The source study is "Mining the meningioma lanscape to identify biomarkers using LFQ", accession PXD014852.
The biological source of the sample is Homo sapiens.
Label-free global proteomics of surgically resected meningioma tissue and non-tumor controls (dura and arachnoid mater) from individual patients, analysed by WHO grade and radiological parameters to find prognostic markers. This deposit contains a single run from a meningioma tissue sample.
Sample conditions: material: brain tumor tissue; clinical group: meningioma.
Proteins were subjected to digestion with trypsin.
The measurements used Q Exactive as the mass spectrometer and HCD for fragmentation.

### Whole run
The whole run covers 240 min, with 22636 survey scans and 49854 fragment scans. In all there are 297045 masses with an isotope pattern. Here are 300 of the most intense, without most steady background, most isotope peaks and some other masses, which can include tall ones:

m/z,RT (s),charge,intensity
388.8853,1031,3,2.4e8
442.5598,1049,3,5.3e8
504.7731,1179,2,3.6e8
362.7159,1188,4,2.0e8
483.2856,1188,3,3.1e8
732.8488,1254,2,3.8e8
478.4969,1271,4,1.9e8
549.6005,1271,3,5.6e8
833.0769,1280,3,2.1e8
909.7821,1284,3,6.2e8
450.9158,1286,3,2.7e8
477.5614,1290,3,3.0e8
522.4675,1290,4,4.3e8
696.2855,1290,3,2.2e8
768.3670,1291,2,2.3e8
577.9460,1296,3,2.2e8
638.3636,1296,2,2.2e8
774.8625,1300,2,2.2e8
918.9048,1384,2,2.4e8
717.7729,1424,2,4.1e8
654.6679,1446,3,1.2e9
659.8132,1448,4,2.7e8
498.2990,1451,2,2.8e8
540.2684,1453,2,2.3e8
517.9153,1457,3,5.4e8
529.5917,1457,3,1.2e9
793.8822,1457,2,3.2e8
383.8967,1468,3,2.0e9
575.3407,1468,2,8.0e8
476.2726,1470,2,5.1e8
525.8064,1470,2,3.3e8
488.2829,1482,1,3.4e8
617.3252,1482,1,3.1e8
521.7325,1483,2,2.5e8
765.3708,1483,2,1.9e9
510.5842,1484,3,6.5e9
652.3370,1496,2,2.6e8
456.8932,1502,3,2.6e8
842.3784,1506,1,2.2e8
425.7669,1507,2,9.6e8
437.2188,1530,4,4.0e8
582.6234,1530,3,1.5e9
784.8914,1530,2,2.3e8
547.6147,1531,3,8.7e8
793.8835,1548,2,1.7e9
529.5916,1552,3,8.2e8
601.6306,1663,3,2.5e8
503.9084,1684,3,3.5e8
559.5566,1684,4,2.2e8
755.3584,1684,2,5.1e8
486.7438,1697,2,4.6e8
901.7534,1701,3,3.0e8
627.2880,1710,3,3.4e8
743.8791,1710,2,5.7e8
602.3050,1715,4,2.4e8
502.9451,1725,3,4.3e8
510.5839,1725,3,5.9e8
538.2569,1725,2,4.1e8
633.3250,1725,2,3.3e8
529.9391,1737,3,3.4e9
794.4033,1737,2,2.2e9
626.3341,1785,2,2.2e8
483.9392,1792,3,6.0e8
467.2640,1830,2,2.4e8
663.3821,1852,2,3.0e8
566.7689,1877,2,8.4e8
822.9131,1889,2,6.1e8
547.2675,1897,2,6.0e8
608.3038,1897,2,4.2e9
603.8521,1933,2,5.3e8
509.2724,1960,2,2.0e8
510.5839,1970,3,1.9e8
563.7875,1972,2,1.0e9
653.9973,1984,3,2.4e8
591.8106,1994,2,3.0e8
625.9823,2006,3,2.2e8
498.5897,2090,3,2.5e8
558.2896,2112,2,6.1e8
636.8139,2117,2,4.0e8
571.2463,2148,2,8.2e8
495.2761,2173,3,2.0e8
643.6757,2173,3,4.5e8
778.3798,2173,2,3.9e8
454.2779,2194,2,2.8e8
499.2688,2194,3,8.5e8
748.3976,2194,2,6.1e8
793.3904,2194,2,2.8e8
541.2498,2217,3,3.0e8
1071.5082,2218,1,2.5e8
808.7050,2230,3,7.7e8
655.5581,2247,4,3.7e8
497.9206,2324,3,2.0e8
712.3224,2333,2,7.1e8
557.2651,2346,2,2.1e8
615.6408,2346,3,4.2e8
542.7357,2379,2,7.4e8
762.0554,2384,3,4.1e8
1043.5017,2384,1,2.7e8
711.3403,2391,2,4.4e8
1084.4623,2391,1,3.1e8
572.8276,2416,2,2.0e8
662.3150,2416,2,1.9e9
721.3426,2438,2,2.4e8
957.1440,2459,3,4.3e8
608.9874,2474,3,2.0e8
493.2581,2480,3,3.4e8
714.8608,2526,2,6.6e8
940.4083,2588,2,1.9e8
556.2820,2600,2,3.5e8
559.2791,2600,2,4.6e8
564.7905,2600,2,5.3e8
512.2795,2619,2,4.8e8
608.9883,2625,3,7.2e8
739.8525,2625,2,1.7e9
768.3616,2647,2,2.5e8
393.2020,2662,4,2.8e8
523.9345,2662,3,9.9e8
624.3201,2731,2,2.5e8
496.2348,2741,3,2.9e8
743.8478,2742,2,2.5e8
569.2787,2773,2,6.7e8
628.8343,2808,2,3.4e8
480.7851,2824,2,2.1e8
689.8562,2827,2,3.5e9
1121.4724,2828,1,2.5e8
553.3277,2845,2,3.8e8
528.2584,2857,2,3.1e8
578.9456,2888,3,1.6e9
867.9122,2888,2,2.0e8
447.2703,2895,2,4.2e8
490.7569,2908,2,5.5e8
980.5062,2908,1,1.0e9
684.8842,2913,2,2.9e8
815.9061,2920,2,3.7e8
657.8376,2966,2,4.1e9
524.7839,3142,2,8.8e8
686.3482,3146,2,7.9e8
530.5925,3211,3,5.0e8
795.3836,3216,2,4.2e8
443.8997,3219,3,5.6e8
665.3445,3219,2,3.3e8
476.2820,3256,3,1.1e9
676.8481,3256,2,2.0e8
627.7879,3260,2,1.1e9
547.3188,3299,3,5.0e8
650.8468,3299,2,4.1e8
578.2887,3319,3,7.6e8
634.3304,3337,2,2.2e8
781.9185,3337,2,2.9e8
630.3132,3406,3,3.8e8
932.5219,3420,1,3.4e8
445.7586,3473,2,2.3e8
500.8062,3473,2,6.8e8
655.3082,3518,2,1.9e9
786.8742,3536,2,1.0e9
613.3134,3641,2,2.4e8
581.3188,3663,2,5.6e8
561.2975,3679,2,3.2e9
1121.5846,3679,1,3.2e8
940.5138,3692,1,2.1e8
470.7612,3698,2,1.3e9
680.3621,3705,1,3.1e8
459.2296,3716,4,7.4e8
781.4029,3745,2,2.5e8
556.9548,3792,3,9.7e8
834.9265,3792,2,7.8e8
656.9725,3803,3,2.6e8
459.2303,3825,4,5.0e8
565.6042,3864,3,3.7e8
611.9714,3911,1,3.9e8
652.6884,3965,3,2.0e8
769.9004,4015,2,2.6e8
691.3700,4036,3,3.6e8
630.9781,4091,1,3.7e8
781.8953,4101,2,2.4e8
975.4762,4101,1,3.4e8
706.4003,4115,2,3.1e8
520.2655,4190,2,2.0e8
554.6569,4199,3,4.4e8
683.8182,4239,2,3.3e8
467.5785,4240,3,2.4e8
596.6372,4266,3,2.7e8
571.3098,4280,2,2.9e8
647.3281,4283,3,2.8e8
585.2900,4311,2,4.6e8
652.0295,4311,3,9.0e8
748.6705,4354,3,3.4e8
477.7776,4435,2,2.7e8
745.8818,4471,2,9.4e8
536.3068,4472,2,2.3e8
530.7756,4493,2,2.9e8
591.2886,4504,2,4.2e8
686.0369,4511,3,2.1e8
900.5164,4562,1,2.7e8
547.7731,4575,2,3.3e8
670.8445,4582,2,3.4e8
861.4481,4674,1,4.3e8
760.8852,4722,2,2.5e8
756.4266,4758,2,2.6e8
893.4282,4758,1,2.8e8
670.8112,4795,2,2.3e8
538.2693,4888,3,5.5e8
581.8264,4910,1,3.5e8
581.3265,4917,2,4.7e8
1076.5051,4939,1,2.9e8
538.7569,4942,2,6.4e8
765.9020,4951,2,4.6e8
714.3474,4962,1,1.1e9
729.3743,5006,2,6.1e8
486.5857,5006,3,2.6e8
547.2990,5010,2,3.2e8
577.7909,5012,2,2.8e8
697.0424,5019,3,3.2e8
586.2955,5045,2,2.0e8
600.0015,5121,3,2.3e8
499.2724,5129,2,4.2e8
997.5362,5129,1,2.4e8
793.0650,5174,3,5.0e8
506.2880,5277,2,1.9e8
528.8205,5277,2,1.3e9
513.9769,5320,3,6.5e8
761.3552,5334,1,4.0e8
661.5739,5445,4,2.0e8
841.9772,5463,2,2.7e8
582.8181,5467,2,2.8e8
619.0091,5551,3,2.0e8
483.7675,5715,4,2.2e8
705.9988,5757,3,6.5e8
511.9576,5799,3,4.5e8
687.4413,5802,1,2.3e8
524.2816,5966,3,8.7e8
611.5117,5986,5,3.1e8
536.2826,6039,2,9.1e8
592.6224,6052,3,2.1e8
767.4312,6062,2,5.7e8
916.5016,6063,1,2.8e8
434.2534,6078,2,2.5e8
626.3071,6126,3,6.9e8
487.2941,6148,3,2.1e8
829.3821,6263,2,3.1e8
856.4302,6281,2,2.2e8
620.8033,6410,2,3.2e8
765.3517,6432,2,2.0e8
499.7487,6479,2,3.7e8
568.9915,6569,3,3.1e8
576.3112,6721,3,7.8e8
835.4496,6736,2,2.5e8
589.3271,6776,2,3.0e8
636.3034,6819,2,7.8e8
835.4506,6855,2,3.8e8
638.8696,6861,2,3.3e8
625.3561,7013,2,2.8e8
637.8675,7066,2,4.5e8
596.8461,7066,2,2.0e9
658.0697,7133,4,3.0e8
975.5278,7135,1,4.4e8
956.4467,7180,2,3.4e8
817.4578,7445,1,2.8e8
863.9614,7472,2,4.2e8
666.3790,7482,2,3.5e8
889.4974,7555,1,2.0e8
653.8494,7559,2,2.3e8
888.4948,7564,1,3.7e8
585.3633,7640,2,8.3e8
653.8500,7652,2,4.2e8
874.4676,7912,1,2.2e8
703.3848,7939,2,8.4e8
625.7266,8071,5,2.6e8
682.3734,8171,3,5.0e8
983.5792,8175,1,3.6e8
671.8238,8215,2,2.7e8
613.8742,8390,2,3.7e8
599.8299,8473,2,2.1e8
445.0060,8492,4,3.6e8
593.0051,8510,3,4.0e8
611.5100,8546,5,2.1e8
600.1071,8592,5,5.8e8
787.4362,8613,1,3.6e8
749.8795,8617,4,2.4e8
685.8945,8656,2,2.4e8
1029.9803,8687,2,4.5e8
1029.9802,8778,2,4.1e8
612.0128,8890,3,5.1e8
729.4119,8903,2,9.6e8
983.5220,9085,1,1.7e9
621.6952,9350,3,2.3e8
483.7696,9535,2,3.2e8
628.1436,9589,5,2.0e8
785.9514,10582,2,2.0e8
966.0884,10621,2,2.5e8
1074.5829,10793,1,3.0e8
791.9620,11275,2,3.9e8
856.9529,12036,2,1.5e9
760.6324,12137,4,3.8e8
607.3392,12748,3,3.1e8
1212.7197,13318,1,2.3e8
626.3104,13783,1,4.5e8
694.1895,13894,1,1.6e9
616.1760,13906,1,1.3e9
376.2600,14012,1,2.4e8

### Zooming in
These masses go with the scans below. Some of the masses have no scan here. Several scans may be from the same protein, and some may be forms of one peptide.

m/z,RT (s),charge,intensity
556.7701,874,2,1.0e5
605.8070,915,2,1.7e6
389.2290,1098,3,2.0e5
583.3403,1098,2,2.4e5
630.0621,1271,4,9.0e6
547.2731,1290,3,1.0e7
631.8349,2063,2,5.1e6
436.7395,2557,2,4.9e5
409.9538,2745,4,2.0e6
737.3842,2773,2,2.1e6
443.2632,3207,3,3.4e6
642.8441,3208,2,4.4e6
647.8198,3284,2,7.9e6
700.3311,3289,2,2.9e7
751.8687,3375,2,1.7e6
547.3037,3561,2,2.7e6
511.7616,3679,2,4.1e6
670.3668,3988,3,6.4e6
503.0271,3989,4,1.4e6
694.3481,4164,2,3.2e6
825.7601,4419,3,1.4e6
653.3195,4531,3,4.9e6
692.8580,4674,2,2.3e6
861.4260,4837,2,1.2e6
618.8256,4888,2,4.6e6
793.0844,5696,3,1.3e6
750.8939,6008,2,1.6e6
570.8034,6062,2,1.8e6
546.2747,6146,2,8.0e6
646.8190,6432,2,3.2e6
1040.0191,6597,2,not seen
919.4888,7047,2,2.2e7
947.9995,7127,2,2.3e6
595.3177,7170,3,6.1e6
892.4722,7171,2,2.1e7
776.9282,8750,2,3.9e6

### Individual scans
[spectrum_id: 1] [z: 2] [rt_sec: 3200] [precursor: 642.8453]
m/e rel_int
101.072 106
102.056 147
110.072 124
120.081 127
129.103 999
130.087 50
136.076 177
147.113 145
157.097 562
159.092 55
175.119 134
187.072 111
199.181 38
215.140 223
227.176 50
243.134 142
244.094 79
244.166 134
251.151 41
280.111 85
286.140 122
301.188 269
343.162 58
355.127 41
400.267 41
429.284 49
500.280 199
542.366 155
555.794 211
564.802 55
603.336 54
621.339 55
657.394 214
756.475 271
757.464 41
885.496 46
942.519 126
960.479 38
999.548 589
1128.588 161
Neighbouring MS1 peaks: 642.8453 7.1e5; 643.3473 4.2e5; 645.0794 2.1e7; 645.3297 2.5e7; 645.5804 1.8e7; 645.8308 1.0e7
Call: (carb)-LEGGEVDLKGPK (very likely)
Protein: Neuroblast differentiation-associated protein AHNAK (AHNAK, Q09666)
Annotated peaks: 102.056 imm(E) | 129.103 a1 | 130.087 y1-NH3 | 147.113 y1 | 157.097 b1 | 187.072 int EG | 244.094 int EGG | 244.166 y2 | 286.140 b2 | 301.188 y3 | 343.162 b3 | 429.284 y4 | 500.280 y10++ | 542.366 y5 | 555.794 y11-H2O++ | 564.802 y11++ | 657.394 y6 | 756.475 y7 | 885.496 y8 | 942.519 y9 | 999.548 y10 | 1128.588 y11

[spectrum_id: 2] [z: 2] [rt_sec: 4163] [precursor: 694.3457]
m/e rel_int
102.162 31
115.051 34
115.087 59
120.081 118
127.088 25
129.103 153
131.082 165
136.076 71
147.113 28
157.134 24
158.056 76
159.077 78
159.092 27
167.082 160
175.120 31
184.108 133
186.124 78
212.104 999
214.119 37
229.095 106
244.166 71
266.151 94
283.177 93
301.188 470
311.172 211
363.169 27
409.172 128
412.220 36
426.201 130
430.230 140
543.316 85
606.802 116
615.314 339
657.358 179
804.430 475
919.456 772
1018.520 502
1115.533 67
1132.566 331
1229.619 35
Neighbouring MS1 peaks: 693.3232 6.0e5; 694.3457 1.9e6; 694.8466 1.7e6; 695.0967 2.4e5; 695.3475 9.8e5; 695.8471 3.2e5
Call: SAPNVDFNLEGPK (near certain)
Protein: Neuroblast differentiation-associated protein AHNAK (AHNAK, Q09666)
Annotated peaks: 120.081 imm(F) | 129.103 y1-H2O | 131.082 a2 | 147.113 y1 | 159.077 b2 | 184.108 int PN-CO | 186.124 int NV-CO | 212.104 int PN | 214.119 int NV | 244.166 y2 | 283.177 y3-H2O | 301.188 y3 | 311.172 int PNV | 412.220 y4-H2O | 426.201 int PNVD | 430.230 y4 | 543.316 y5 | 606.802 y11-NH3++ | 615.314 y11++ | 657.358 y6 | 804.430 y7 | 919.456 y8 | 1018.520 y9 | 1115.533 y10-NH3 | 1132.566 y10 | 1229.619 y11

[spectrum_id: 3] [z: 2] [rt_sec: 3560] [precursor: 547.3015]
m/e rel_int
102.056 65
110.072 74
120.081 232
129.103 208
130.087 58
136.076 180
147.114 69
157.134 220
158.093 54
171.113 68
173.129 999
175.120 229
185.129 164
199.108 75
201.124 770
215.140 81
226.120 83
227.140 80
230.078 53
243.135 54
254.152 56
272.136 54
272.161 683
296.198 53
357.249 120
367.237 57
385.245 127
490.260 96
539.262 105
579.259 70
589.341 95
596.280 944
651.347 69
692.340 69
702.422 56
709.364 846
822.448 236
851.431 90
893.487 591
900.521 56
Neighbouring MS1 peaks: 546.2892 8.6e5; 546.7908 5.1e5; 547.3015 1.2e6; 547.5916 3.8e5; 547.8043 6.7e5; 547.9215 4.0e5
Call: SIAILGSYNR (near certain)
Protein: Integrin alpha-1 (ITGA1, P56199)
Annotated peaks: 136.076 imm(Y) | 157.134 int IA-CO | 158.093 y1-NH3 | 171.113 int LG | 173.129 a2 | 175.120 y1 | 185.129 int IA | 201.124 b2 | 254.152 b3-H2O | 272.136 y2-NH3 | 272.161 b3 | 357.249 a4 | 367.237 b4-H2O | 385.245 b4 | 539.262 y4 | 579.259 y5-NH3 | 596.280 y5 | 692.340 y6-NH3 | 709.364 y6 | 822.448 y7 | 893.487 y8

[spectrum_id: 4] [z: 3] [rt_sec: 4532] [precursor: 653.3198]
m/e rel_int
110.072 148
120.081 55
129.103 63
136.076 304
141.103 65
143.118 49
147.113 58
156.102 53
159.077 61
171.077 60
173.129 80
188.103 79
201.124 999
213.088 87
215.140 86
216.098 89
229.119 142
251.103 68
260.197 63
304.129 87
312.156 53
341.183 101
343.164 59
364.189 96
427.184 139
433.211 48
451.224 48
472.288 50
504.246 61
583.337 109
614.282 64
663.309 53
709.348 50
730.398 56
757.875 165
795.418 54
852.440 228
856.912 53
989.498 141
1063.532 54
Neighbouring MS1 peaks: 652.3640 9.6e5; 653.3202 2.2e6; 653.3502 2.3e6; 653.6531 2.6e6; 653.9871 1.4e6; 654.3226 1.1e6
Call: DINTPDVDVHGPDWHLK (near certain)
Protein: Neuroblast differentiation-associated protein AHNAK (AHNAK, Q09666)
Annotated peaks: 110.072 imm(H) | 129.103 y1-H2O | 147.113 y1 | 188.103 int NT-CO | 201.124 a2 | 213.088 int PD | 216.098 int NT | 229.119 b2 | 260.197 y2 | 312.156 int PDV | 343.164 b3 | 427.184 b4-NH3 | 583.337 y4 | 663.309 int PDVDVH | 709.348 y12++ | 757.875 y13++ | 795.418 y6 | 852.440 y7 | 856.912 y15-NH3++ | 989.498 y8

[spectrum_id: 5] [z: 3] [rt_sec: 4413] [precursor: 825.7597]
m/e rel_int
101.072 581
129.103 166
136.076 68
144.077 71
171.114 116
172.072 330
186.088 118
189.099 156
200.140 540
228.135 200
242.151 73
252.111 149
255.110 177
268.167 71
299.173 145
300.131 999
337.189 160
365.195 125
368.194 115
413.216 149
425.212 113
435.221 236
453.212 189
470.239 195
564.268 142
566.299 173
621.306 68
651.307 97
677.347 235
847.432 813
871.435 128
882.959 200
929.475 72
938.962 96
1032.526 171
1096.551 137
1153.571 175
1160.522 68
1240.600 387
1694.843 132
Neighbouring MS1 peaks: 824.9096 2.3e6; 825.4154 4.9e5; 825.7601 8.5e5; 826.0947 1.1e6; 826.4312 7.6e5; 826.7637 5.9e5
Call: (cam)-GGQIGLQAPGLSVSGPQGHLESGSGK (likely)
Protein: Neuroblast differentiation-associated protein AHNAK (AHNAK, Q09666), if the peptide is right
Annotated peaks: 101.072 imm(Q) | 129.103 y1-H2O | 144.077 a2 | 171.114 int IG | 172.072 b2 | 186.088 int GQ | 242.151 int QI | 268.167 int PGL | 299.173 int GQI | 300.131 b3 | 413.216 b4 | 435.221 y5 | 453.212 b5-NH3 | 470.239 b5 | 564.268 y6 | 566.299 b6-NH3 | 677.347 y7 | 847.432 y18++ | 871.435 y9 | 882.959 y19++ | 1096.551 y11 | 1153.571 y12 | 1240.600 y13

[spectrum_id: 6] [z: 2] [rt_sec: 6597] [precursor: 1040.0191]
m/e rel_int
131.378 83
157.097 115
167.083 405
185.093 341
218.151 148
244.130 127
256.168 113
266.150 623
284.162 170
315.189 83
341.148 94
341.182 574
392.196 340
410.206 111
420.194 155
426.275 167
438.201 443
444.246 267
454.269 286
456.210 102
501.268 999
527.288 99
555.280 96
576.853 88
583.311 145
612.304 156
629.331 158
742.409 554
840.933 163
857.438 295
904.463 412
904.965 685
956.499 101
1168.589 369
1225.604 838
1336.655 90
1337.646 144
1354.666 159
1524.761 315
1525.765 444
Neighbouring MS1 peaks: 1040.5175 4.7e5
Call: GDVPSVGLEGPDVDLQGPEAK (near certain)
Protein: Neuroblast differentiation-associated protein AHNAK (AHNAK, Q09666)
Annotated peaks: 157.097 int VG | 167.083 int PS-H2O | 185.093 int PS | 218.151 y2 | 244.130 a3 | 266.150 int VPS-H2O | 284.162 int VPS | 341.182 int PSVG | 438.201 b5-H2O | 444.246 y4 | 454.269 int PSVGL | 456.210 b5 | 501.268 y5 | 527.288 a6 | 555.280 b6 | 583.311 int PSVGLE | 612.304 b7 | 629.331 y6 | 742.409 y7 | 857.438 y8 | 904.463 y18++ | 904.965 y18++ M+1 | 956.499 y9 | 1168.589 y11 | 1225.604 y12 | 1336.655 y13-H2O | 1337.646 b14 | 1354.666 y13 | 1524.761 y15 | 1525.765 y15 M+1

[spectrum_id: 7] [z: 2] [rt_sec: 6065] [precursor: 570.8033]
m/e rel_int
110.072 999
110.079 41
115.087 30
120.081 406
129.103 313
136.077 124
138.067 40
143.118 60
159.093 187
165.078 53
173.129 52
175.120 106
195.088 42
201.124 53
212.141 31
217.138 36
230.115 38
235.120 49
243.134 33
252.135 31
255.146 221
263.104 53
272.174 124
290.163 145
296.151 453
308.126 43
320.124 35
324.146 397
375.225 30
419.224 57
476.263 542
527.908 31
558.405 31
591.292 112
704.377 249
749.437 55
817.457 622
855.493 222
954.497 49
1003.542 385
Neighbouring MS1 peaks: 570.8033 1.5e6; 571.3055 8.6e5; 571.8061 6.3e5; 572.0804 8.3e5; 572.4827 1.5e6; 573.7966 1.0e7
Call: HWLLDGFPR (near certain)
Protein: Adenylate kinase 4, mitochondrial (AK4, P27144)
Annotated peaks: 110.072 imm(H) | 120.081 imm(F) | 159.093 imm(W) | 175.120 y1 | 255.146 y2-NH3 | 272.174 y2 | 296.151 y5++ | 320.124 int DGF | 324.146 b2 | 419.224 b3-H2O | 476.263 y4 | 591.292 y5 | 704.377 y6 | 817.457 y7 | 1003.542 y8

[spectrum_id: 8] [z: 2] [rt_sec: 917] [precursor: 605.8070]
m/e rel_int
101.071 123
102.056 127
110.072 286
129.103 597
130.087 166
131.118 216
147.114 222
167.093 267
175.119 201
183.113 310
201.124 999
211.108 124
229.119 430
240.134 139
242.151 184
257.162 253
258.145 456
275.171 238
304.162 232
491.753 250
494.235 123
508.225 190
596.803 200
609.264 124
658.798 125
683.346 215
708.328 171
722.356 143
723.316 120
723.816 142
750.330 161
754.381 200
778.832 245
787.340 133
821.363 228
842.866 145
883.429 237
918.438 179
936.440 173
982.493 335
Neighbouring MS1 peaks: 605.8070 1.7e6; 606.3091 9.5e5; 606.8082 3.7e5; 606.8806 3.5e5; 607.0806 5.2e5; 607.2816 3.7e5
Call: EVVEAH(cam)VDQK (likely) / EVVEAHVD(cam)QK (long shot)
These differ only in where the modification sits.
Protein: Glutamine amidotransferase-like class 1 domain-containing protein 3, mitochondrial (GATD3, P0DPI2), if the peptide is right
Annotated peaks for the first candidate: 101.071 imm(Q) | 102.056 a1 | 110.072 imm(H) | 129.103 y1-H2O | 130.087 y1-NH3 | 147.114 y1 | 201.124 a2 | 211.108 b2-H2O | 229.119 b2 | 257.162 y2-H2O | 258.145 y2-NH3 | 275.171 y2 | 491.753 y8++ | 494.235 int VEAH(cam) | 596.803 parent-H2O++ | 683.346 y5 | 722.356 b6 | 754.381 y6 | 883.429 y7 | 918.438 b8-H2O | 936.440 b8 | 982.493 y8

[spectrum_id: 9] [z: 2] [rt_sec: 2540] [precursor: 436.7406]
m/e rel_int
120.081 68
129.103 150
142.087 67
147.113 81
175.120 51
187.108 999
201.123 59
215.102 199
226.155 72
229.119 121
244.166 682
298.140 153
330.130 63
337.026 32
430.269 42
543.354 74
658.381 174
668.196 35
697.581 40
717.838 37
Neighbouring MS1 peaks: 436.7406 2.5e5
Call: DVDISVPK (near certain)
Protein: Neuroblast differentiation-associated protein AHNAK (AHNAK, Q09666)
Annotated peaks: 129.103 y1-H2O | 147.113 y1 | 187.108 a2 | 201.123 int IS | 215.102 b2 | 226.155 y2-H2O | 229.119 int DI | 244.166 y2 | 330.130 b3 | 430.269 y4 | 543.354 y5 | 658.381 y6

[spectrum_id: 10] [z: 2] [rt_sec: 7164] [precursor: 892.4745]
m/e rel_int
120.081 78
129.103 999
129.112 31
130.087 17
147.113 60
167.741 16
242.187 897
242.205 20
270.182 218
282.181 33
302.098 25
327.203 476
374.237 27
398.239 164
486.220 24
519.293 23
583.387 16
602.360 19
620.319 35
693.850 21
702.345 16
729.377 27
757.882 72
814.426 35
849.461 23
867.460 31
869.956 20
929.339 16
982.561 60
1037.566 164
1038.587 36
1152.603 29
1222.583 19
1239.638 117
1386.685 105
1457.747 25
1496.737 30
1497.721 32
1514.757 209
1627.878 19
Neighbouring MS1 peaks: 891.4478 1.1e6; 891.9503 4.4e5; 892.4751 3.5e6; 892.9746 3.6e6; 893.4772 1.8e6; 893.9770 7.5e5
Call: VGLGEATSVPGTVKPEDK (very likely)
Protein: Titin (TTN, Q8WZ42)
Annotated peaks: 129.103 a2 | 130.087 y1-NH3 | 147.113 y1 | 242.187 a3 | 270.182 b3 | 327.203 b4 | 729.377 y14++ | 757.882 y15++ | 814.426 b9 | 1239.638 y12-H2O | 1457.747 y14 | 1496.737 y15-H2O | 1497.721 y15-NH3 | 1514.757 y15 | 1627.878 y16

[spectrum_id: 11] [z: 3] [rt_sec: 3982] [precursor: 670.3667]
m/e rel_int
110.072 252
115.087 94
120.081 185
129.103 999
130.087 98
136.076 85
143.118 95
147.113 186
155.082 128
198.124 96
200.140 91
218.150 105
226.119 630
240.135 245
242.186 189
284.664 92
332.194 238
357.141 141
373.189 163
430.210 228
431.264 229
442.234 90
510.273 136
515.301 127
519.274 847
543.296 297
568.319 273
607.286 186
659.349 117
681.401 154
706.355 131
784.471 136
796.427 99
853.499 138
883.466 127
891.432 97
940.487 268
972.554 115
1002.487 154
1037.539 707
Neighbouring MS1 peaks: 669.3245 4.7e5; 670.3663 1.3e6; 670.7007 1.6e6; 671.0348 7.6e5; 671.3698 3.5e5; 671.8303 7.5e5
Call: KLPQFGISTPGSDLHVNAK (near certain)
Protein: Neuroblast differentiation-associated protein AHNAK (AHNAK, Q09666)
Annotated peaks: 110.072 imm(H) | 120.081 imm(F) | 129.103 y1-H2O | 130.087 y1-NH3 | 147.113 y1 | 155.082 int PG | 198.124 int PQ-CO | 200.140 y2-H2O | 218.150 y2 | 226.119 int PQ | 242.186 b2 | 284.664 y5++ | 332.194 y3 | 357.141 int PGSD | 373.189 int PQF | 430.210 int PQFG | 431.264 y4 | 442.234 y8++ | 510.273 y10-H2O++ | 519.274 y10++ | 543.296 int PQFGI | 568.319 y5 | 607.286 int PGSDLH | 681.401 y6 | 784.471 b7 | 796.427 y7 | 853.499 b8-H2O | 883.466 y8 | 940.487 y9 | 972.554 b9 | 1037.539 y10

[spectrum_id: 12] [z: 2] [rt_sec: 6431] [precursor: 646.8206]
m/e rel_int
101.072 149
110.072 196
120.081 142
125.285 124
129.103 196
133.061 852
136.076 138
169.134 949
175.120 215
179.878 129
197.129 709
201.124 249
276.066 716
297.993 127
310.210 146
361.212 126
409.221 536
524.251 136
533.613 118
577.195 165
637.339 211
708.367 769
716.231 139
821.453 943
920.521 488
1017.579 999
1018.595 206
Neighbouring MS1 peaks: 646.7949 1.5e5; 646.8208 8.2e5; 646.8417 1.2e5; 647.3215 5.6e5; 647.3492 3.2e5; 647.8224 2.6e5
Call: DC(cam)PVIAIDSFR (near certain)
Protein: Endoplasmic reticulum resident protein 44 (ERP44, Q9BS26)
Annotated peaks: 120.081 imm(F) | 169.134 int PV-CO | 175.120 y1 | 197.129 int PV | 276.066 b2 | 409.221 y3 | 524.251 y4 | 637.339 y5 | 708.367 y6 | 821.453 y7 | 920.521 y8 | 1017.579 y9

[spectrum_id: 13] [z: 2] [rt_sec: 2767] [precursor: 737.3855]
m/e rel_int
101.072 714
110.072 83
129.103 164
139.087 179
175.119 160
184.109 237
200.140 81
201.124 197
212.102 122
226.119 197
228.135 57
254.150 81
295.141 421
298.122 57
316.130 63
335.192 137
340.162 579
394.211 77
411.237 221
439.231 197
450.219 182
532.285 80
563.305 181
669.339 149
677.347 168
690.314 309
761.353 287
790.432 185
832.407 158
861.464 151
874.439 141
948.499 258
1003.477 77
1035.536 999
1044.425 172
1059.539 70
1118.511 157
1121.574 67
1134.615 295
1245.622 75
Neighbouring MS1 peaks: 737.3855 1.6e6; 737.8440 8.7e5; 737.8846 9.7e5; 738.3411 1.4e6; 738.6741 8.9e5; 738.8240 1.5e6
Call: (cam)-GPQVSSALNLDTSK (likely)
Protein: Neuroblast differentiation-associated protein AHNAK (AHNAK, Q09666), if the peptide is right
Annotated peaks: 101.072 imm(Q) | 129.103 y1-H2O | 184.109 a2 | 200.140 int QV-CO | 212.102 b2 | 226.119 int PQ | 228.135 int QV | 335.192 y3 | 340.162 b3 | 411.237 a4 | 439.231 b4 | 450.219 y4 | 563.305 y5 | 677.347 y6 | 790.432 y7 | 861.464 y8 | 948.499 y9 | 1035.536 y10 | 1121.574 b11-H2O | 1134.615 y11 | 1245.622 y12-NH3

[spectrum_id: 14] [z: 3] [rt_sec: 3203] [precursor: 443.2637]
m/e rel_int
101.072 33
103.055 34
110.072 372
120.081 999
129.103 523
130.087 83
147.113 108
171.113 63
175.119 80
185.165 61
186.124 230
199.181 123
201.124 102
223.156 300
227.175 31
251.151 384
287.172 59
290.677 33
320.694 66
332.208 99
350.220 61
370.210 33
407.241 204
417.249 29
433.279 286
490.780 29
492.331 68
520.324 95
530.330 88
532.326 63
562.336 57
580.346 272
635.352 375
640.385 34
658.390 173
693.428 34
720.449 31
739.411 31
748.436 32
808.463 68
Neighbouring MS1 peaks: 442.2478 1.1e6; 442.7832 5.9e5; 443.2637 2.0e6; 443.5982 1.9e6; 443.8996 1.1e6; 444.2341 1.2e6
Call: HLVGIDIFTGKK (near certain)
Protein: Eukaryotic translation initiation factor 5A-1 (EIF5A, P63241) (or a close relative)
Annotated peaks: 110.072 imm(H) | 120.081 imm(F) | 129.103 y1-H2O | 130.087 y1-NH3 | 147.113 y1 | 171.113 int GI | 186.124 int GK | 223.156 a2 | 251.151 b2 | 287.172 int TGK | 290.677 y5++ | 332.208 b3-H2O | 350.220 b3 | 407.241 b4 | 433.279 y4 | 492.331 a5 | 520.324 b5 | 562.336 y5-H2O | 580.346 y5 | 635.352 b6 | 693.428 y6 | 748.436 b7 | 808.463 y7

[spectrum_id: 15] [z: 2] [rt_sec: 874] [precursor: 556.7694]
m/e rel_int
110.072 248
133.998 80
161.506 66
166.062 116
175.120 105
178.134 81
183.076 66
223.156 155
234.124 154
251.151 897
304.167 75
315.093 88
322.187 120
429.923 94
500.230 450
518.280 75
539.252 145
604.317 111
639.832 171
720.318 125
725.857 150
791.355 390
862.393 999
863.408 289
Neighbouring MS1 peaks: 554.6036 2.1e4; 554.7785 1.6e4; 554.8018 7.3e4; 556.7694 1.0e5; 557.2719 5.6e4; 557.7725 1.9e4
Call: LHAASEAEER (near certain)
Protein: Protein FAM180B (FAM180B, Q6P0A1)
Annotated peaks: 110.072 imm(H) | 175.120 y1 | 223.156 a2 | 251.151 b2 | 322.187 b3 | 500.230 y9++ | 720.318 y6 | 791.355 y7 | 862.393 y8

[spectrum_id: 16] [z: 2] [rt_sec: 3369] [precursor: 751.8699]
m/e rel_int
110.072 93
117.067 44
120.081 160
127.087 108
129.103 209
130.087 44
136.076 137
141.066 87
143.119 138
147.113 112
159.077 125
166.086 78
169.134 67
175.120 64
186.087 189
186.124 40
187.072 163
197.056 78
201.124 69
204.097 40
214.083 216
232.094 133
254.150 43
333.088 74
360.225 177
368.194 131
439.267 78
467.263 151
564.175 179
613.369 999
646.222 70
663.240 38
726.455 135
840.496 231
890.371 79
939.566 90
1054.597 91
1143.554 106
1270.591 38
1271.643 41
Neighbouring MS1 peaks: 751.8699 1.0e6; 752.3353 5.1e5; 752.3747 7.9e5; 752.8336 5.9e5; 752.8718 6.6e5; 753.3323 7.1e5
Call: (cam)-SSGC(cam)DVNLPGVNVK (likely)
Protein: Neuroblast differentiation-associated protein AHNAK (AHNAK, Q09666), if the peptide is right
Annotated peaks: 117.067 a1 | 129.103 y1-H2O | 130.087 y1-NH3 | 147.113 y1 | 204.097 a2 | 214.083 b2-H2O | 232.094 b2 | 254.150 int PGV | 333.088 int GC(cam)D | 360.225 y3 | 368.194 int PGVN | 467.263 int PGVNV | 564.175 b5 | 613.369 y6 | 663.240 b6 | 726.455 y7 | 840.496 y8 | 890.371 b8 | 939.566 y9 | 1054.597 y10 | 1271.643 y12

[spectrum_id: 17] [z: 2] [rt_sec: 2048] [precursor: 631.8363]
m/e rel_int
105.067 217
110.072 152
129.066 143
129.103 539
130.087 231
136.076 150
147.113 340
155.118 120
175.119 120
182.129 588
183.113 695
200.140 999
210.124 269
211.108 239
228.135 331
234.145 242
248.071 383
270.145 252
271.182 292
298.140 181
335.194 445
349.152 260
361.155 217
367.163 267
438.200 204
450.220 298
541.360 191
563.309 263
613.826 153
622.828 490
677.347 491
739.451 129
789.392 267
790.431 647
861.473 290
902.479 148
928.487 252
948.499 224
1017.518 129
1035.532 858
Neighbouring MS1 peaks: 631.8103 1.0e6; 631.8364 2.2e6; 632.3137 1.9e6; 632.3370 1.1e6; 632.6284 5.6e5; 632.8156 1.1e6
Call: QVSSALNLDTSK (near certain)
Protein: Neuroblast differentiation-associated protein AHNAK (AHNAK, Q09666)
Annotated peaks: 129.103 y1-H2O | 130.087 y1-NH3 | 147.113 y1 | 200.140 a2 | 210.124 b2-H2O | 211.108 b2-NH3 | 228.135 b2 | 234.145 y2 | 298.140 b3-NH3 | 335.194 y3 | 450.220 y4 | 563.309 y5 | 622.828 parent-H2O++ | 677.347 y6 | 790.431 y7 | 861.473 y8 | 948.499 y9 | 1017.518 y10-H2O | 1035.532 y10

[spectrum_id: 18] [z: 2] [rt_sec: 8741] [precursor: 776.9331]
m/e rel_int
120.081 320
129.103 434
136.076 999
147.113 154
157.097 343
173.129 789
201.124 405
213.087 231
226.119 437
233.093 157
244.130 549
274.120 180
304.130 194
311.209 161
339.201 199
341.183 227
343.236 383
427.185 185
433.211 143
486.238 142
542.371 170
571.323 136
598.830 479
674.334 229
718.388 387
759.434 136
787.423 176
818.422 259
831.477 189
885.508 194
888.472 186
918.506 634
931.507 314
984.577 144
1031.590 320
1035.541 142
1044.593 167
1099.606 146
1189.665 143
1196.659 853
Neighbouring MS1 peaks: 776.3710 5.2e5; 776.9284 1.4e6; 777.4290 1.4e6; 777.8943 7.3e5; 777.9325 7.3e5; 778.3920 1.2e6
Call: (carb)-ISIPDVDLDLKGPK (likely)
Protein: Neuroblast differentiation-associated protein AHNAK (AHNAK, Q09666), if the peptide is right
Annotated peaks: 129.103 a1 | 147.113 y1 | 157.097 b1 | 226.119 b2-H2O | 244.130 b2 | 339.201 b3-H2O | 427.185 int PDVD | 542.371 y5 | 598.830 y11++ | 885.508 y8 | 984.577 y9 | 1099.606 y10 | 1196.659 y11

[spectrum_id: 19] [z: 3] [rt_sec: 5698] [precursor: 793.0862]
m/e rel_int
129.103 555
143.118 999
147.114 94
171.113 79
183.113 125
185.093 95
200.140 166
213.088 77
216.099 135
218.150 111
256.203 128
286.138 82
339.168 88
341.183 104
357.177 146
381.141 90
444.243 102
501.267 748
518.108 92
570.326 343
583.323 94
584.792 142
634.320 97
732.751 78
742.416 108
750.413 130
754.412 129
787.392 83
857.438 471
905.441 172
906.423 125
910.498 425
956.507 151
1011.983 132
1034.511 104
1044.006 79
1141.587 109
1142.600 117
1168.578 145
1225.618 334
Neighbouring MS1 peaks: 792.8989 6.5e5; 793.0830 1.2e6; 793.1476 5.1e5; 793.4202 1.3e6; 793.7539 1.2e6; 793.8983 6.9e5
Relative to scan 6, the neutral mass is about 298.21 Da heavier. Recurring here: scan 6's y2, y4, y5, y7, y8, y9, y11 and y12. Moved by the same mass: that scan's b5 to 754.412 (b7 here), b7 to 910.498 (b9 here).
Call: (cam)-IKGDVPSVGLEGPDVDLQGPEAK (very likely)
Protein: Neuroblast differentiation-associated protein AHNAK (AHNAK, Q09666)
Annotated peaks: 129.103 y1-H2O | 143.118 a1 | 147.114 y1 | 171.113 b1 | 185.093 int PS | 200.140 y2-H2O | 213.088 int PD | 218.150 y2 | 341.183 int PSVG | 357.177 int DLQ | 444.243 y4 | 501.267 y5 | 570.326 b5 | 584.792 y11++ | 742.416 y7 | 754.412 b7 | 857.438 y8 | 910.498 b9 | 956.507 y9 | 1168.578 y11 | 1225.618 y12

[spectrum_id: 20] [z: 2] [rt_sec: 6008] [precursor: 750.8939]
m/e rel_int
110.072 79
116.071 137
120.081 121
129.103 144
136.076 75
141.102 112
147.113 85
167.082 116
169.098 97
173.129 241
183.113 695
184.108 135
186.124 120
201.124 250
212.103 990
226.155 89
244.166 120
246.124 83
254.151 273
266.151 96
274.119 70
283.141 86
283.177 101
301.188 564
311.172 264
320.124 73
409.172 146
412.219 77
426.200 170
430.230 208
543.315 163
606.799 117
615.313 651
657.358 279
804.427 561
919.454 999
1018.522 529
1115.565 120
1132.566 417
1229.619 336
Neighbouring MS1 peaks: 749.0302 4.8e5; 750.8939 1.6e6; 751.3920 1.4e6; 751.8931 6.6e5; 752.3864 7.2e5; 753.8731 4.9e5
Relative to scan 2, this peptide measures about 113.10 Da heavier. The peaks in common include that scan's y5, y6, y7, y8, y9, y10, y11 and y11++.
Call: ISAPNVDFNLEGPK (near certain)
Protein: Neuroblast differentiation-associated protein AHNAK (AHNAK, Q09666)
Annotated peaks: 120.081 imm(F) | 129.103 y1-H2O | 141.102 int AP-CO | 147.113 y1 | 169.098 int AP | 173.129 a2 | 183.113 b2-H2O | 184.108 int PN-CO | 201.124 b2 | 212.103 int PN | 226.155 y2-H2O | 244.166 y2 | 254.151 b3-H2O | 283.141 int APN | 283.177 y3-H2O | 301.188 y3 | 311.172 int PNV | 412.219 y4-H2O | 426.200 int PNVD | 430.230 y4 | 543.315 y5 | 606.799 y11-NH3++ | 615.313 y11++ | 657.358 y6 | 804.427 y7 | 919.454 y8 | 1018.522 y9 | 1132.566 y10 | 1229.619 y11

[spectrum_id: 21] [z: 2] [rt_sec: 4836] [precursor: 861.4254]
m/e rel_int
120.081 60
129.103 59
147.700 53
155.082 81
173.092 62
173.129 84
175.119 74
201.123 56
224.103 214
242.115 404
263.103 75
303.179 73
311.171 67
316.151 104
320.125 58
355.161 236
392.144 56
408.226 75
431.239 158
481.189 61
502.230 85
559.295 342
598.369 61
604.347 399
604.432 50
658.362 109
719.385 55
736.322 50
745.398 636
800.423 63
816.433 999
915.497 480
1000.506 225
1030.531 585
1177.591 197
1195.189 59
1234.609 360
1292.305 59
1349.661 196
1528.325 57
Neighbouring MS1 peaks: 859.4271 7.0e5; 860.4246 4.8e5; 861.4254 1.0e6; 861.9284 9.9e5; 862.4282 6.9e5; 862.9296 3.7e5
Call: ATSLDGFDVASVQQQR (near certain)
Protein: Perilipin-3 (PLIN3, O60664)
Annotated peaks: 120.081 imm(F) | 155.082 b2-H2O | 173.092 b2 | 173.129 int SL-CO | 175.119 y1 | 201.123 int SL | 242.115 b3-H2O | 263.103 int FD | 303.179 y2 | 316.151 int SLD | 320.125 int DGF | 431.239 y3 | 559.295 y4 | 658.362 y5 | 745.398 y6 | 816.433 y7 | 915.497 y8 | 1030.531 y9 | 1177.591 y10 | 1234.609 y11 | 1349.661 y12

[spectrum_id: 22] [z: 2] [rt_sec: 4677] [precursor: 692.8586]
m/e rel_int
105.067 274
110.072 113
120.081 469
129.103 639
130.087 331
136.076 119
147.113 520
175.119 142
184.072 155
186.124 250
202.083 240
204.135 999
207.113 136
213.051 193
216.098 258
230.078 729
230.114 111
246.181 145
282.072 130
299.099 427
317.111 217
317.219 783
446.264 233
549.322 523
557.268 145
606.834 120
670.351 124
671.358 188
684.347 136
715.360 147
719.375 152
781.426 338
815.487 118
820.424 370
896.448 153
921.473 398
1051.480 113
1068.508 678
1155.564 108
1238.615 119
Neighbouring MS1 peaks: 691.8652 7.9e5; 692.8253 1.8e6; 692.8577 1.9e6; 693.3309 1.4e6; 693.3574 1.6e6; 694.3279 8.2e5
Call: (carb)-EDLRLPEGDLGK (very likely)
Protein: Eukaryotic translation initiation factor 5A-1 (EIF5A, P63241) (or a close relative)
Annotated peaks: 129.103 y1-H2O | 130.087 y1-NH3 | 147.113 y1 | 186.124 y2-H2O | 204.135 y2 | 317.219 y3 | 549.322 y10++ | 557.268 b4 | 606.834 y11++ | 670.351 b5 | 684.347 parent-NH3++ | 715.360 y7 | 896.448 b7 | 1051.480 b9-NH3 | 1068.508 b9 | 1238.615 b11

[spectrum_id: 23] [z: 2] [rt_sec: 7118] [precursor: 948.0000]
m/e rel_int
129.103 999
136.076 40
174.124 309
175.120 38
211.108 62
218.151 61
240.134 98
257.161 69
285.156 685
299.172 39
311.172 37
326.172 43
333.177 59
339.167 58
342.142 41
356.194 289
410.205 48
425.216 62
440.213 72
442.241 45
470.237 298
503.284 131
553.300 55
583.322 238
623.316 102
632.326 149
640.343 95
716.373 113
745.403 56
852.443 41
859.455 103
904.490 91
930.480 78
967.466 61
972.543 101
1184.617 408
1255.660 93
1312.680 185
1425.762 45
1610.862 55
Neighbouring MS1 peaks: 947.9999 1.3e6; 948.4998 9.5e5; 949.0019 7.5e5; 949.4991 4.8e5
Call: (cam)-VQANLGAPDINIEGLDAK (likely)
Protein: Neuroblast differentiation-associated protein AHNAK (AHNAK, Q09666), if the peptide is right
Annotated peaks: 129.103 a1 | 218.151 y2 | 257.161 a2 | 285.156 b2 | 299.172 int ANL | 326.172 int PDI | 333.177 y3 | 339.167 b3-NH3 | 356.194 b3 | 440.213 int PDIN | 442.241 a4 | 470.237 b4 | 503.284 y5 | 553.300 int PDINI | 583.322 b5 | 623.316 b6-NH3 | 632.326 y6 | 640.343 b6 | 859.455 y8 | 972.543 y9 | 1184.617 y11 | 1255.660 y12 | 1312.680 y13 | 1425.762 y14

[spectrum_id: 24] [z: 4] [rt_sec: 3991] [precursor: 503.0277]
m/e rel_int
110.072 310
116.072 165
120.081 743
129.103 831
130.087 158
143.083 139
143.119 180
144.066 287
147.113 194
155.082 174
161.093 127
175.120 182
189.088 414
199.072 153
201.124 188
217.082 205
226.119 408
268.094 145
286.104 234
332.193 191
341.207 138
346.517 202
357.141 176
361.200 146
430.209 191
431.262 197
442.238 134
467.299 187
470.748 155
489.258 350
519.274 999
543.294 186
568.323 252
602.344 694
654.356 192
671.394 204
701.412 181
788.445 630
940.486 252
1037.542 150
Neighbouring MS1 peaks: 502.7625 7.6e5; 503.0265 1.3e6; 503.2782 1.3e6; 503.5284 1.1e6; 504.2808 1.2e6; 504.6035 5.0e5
Same neutral mass as scan 11, in a different charge state and at about the same time. The peaks in common include that scan's y1, y3, y4, y5, y8++, y9, y10 and y10++.
Call: KLPQFGISTPGSDLHVNAK (near certain)
Protein: Neuroblast differentiation-associated protein AHNAK (AHNAK, Q09666)
Annotated peaks: 110.072 imm(H) | 120.081 imm(F) | 129.103 y1-H2O | 130.087 y1-NH3 | 147.113 y1 | 155.082 int PG | 161.093 int ST-CO | 189.088 int ST | 201.124 y2-NH3 | 226.119 int PQ | 332.193 y3 | 341.207 y6++ | 346.517 y10+++ | 357.141 int PGSD | 430.209 int PQFG | 431.262 y4 | 442.238 y8++ | 467.299 b4 | 470.748 y9++ | 519.274 y10++ | 543.294 int PQFGI | 568.323 y5 | 654.356 b6-NH3 | 671.394 b6 | 940.486 y9 | 1037.542 y10

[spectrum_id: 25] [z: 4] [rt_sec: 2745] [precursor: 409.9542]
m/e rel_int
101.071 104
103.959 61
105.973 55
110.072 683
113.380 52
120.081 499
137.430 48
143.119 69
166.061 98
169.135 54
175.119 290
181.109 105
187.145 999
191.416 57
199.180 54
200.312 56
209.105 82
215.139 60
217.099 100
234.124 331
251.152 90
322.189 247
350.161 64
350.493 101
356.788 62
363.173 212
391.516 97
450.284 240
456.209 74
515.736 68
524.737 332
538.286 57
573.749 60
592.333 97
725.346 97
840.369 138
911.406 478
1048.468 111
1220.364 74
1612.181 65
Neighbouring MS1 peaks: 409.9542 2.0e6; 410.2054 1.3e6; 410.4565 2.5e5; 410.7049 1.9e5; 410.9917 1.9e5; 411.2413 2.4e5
Call: TINFLHADC(cam)DKFR (near certain)
Protein: Endoplasmic reticulum resident protein 44 (ERP44, Q9BS26)
Annotated peaks: 110.072 imm(H) | 120.081 imm(F) | 175.119 y1 | 181.109 int HA-CO | 187.145 a2 | 209.105 int HA | 215.139 b2 | 251.152 int LH | 322.189 y2 | 350.161 y8+++ | 363.173 y5++ | 450.284 y3 | 456.209 y7++ | 515.736 y8-H2O++ | 524.737 y8++ | 725.346 y5 | 840.369 y6 | 911.406 y7 | 1048.468 y8

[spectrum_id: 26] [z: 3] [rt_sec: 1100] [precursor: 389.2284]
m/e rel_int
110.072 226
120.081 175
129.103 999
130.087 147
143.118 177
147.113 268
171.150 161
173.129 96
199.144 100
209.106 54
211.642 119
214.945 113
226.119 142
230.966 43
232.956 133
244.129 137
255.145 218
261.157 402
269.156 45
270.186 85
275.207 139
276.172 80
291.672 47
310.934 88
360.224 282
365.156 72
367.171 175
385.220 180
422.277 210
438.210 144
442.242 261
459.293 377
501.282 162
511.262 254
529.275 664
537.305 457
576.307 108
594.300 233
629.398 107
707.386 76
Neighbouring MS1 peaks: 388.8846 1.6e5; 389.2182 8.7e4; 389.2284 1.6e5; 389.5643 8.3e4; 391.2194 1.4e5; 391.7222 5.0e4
Call: TQHAVGIVVNK (near certain)
Protein: Large ribosomal subunit protein eL21 (RPL21, P46778)
Annotated peaks: 110.072 imm(H) | 129.103 y1-H2O | 130.087 y1-NH3 | 147.113 y1 | 244.129 y2-NH3 | 261.157 y2 | 360.224 y3 | 367.171 b3 | 438.210 b4 | 459.293 y4 | 501.282 b10-H2O++ | 594.300 b6 | 629.398 y6 | 707.386 b7

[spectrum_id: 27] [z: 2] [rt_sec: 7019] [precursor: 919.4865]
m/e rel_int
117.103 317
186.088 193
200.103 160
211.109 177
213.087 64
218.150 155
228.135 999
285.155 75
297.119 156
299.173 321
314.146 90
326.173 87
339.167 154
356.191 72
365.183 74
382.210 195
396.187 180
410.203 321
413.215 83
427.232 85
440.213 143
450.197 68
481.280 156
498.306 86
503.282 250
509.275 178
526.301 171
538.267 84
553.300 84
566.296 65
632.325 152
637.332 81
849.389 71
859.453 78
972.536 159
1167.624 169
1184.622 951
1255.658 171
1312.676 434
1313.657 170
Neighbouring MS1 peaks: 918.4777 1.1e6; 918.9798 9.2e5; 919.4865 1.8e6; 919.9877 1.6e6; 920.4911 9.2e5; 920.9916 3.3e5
Call: VQANLGAPDINIEGLDAK (near certain)
Protein: Neuroblast differentiation-associated protein AHNAK (AHNAK, Q09666)
Annotated peaks: 186.088 int AN | 200.103 int QA | 211.109 b2-NH3 | 213.087 int PD | 218.150 y2 | 228.135 b2 | 285.155 int NLG | 299.173 b3 | 314.146 int QAN | 326.173 int PDI | 356.191 int ANLG | 396.187 b4-NH3 | 413.215 b4 | 427.232 int QANL | 440.213 int PDIN | 498.306 a5 | 503.282 y5 | 509.275 b5-NH3 | 526.301 b5 | 553.300 int PDINI | 566.296 b6-NH3 | 632.325 y6 | 637.332 b7-NH3 | 859.453 y8 | 972.536 y9 | 1184.622 y11 | 1255.658 y12 | 1312.676 y13

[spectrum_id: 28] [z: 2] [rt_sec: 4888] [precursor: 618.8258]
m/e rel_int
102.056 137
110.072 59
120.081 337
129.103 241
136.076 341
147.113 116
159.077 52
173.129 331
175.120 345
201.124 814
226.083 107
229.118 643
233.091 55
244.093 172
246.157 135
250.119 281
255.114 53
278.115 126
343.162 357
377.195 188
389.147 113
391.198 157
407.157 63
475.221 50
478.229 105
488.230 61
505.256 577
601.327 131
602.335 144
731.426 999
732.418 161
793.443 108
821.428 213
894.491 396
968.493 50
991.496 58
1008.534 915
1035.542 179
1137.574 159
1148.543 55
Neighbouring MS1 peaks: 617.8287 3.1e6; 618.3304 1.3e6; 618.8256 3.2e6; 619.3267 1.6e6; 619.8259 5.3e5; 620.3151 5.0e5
Call: VENYLIQMAR (near certain)
Protein: Programmed cell death protein 5 (PDCD5, O14737)
Annotated peaks: 102.056 imm(E) | 136.076 imm(Y) | 175.120 y1 | 201.124 a2 | 226.083 int EN-H2O | 229.118 b2 | 244.093 int EN | 246.157 y2 | 250.119 int NY-CO | 278.115 int NY | 343.162 b3 | 377.195 y3 | 389.147 int ENY-H2O | 391.198 int NYL | 407.157 int ENY | 488.230 y4-NH3 | 505.256 y4 | 731.426 y6 | 894.491 y7 | 991.496 b8 | 1008.534 y8 | 1137.574 y9

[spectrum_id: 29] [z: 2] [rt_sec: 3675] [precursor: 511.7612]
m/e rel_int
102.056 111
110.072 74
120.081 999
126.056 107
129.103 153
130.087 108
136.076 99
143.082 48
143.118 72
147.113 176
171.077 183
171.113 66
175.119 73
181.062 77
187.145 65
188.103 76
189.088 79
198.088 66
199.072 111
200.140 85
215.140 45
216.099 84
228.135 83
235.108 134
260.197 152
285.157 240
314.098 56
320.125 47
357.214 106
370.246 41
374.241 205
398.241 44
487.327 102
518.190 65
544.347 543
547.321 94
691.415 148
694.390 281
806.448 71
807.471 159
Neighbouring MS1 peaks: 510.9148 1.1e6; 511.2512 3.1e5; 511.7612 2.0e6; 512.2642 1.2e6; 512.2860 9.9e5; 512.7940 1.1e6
Call: ESDFGINLK (near certain)
Protein: Neuroblast differentiation-associated protein AHNAK (AHNAK, Q09666)
Annotated peaks: 102.056 a1 | 120.081 imm(F) | 129.103 y1-H2O | 130.087 y1-NH3 | 143.118 int GI-CO | 147.113 y1 | 171.113 int GI | 189.088 a2 | 199.072 b2-H2O | 200.140 int IN-CO | 228.135 int IN | 260.197 y2 | 285.157 int GIN | 314.098 b3-H2O | 320.125 int DFG | 357.214 y3-NH3 | 374.241 y3 | 398.241 int GINL | 487.327 y4 | 518.190 b5-H2O | 544.347 y5 | 691.415 y6 | 806.448 y7

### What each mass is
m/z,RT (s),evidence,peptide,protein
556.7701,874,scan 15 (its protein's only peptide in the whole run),LHAASEAEER,FAM180B (rests on one peptide)
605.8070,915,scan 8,EVVEAH(cam)VDQK (uncertain),"GATD3, if the peptide is right"
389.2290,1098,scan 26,TQHAVGIVVNK,RPL21
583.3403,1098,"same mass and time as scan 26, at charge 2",TQHAVGIVVNK,RPL21
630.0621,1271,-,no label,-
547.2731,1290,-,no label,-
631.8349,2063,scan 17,QVSSALNLDTSK,AHNAK
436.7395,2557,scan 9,DVDISVPK,AHNAK
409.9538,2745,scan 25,TINFLHADC(cam)DKFR,ERP44
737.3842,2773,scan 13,(cam)-GPQVSSALNLDTSK (uncertain),"AHNAK, if the peptide is right"
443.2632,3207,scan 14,HLVGIDIFTGKK,EIF5A (or a close relative)
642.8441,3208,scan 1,(carb)-LEGGEVDLKGPK,AHNAK
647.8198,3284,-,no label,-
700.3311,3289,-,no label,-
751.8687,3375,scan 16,(cam)-SSGC(cam)DVNLPGVNVK (uncertain),"AHNAK, if the peptide is right"
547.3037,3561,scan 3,SIAILGSYNR,ITGA1
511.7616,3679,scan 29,ESDFGINLK,AHNAK
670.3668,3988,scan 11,KLPQFGISTPGSDLHVNAK,AHNAK
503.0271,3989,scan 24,KLPQFGISTPGSDLHVNAK,AHNAK
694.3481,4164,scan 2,SAPNVDFNLEGPK,AHNAK
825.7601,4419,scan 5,(cam)-GGQIGLQAPGLSVSGPQGHLESGSGK (uncertain),"AHNAK, if the peptide is right"
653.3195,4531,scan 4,DINTPDVDVHGPDWHLK,AHNAK
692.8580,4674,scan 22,(carb)-EDLRLPEGDLGK,EIF5A (or a close relative)
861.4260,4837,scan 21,ATSLDGFDVASVQQQR,PLIN3
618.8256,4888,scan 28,VENYLIQMAR,PDCD5
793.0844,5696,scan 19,(cam)-IKGDVPSVGLEGPDVDLQGPEAK,AHNAK
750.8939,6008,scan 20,ISAPNVDFNLEGPK,AHNAK
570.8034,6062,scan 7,HWLLDGFPR,AK4
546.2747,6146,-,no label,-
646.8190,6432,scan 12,DC(cam)PVIAIDSFR,ERP44
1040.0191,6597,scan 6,GDVPSVGLEGPDVDLQGPEAK,AHNAK
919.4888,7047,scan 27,VQANLGAPDINIEGLDAK,AHNAK
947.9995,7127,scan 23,(cam)-VQANLGAPDINIEGLDAK (uncertain),"AHNAK, if the peptide is right"
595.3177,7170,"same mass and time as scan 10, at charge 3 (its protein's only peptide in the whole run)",VGLGEATSVPGTVKPEDK,TTN (rests on one peptide)
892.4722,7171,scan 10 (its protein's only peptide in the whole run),VGLGEATSVPGTVKPEDK,TTN (rests on one peptide)
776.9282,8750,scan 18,(carb)-ISIPDVDLDLKGPK (uncertain),"AHNAK, if the peptide is right"

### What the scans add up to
- Scans 1, 2, 4, 6, 9, 11, 17, 19, 20, 24, 27 and 29: 11 peptides of Neuroblast differentiation-associated protein AHNAK (AHNAK, Q09666). These scans cover residues 4763-4779, 4937-4948, 5147-5154, 5164-5181, 5208-5230, 5407-5425, 5447-5460, 5554-5562 and 5601-5612 of its 5890 residues. Scans 5, 13, 16, 18 and 23 may belong here too.
- Scans 12 and 25: 2 peptides of Endoplasmic reticulum resident protein 44 (ERP44, Q9BS26). These scans cover residues 293-305 and 317-327 of its 406 residues.
- Scans 14 and 22: 2 peptides of Eukaryotic translation initiation factor 5A-1 (EIF5A, P63241). These scans cover residues 57-68 and 110-121 of its 154 residues. Each could also come from a close relative.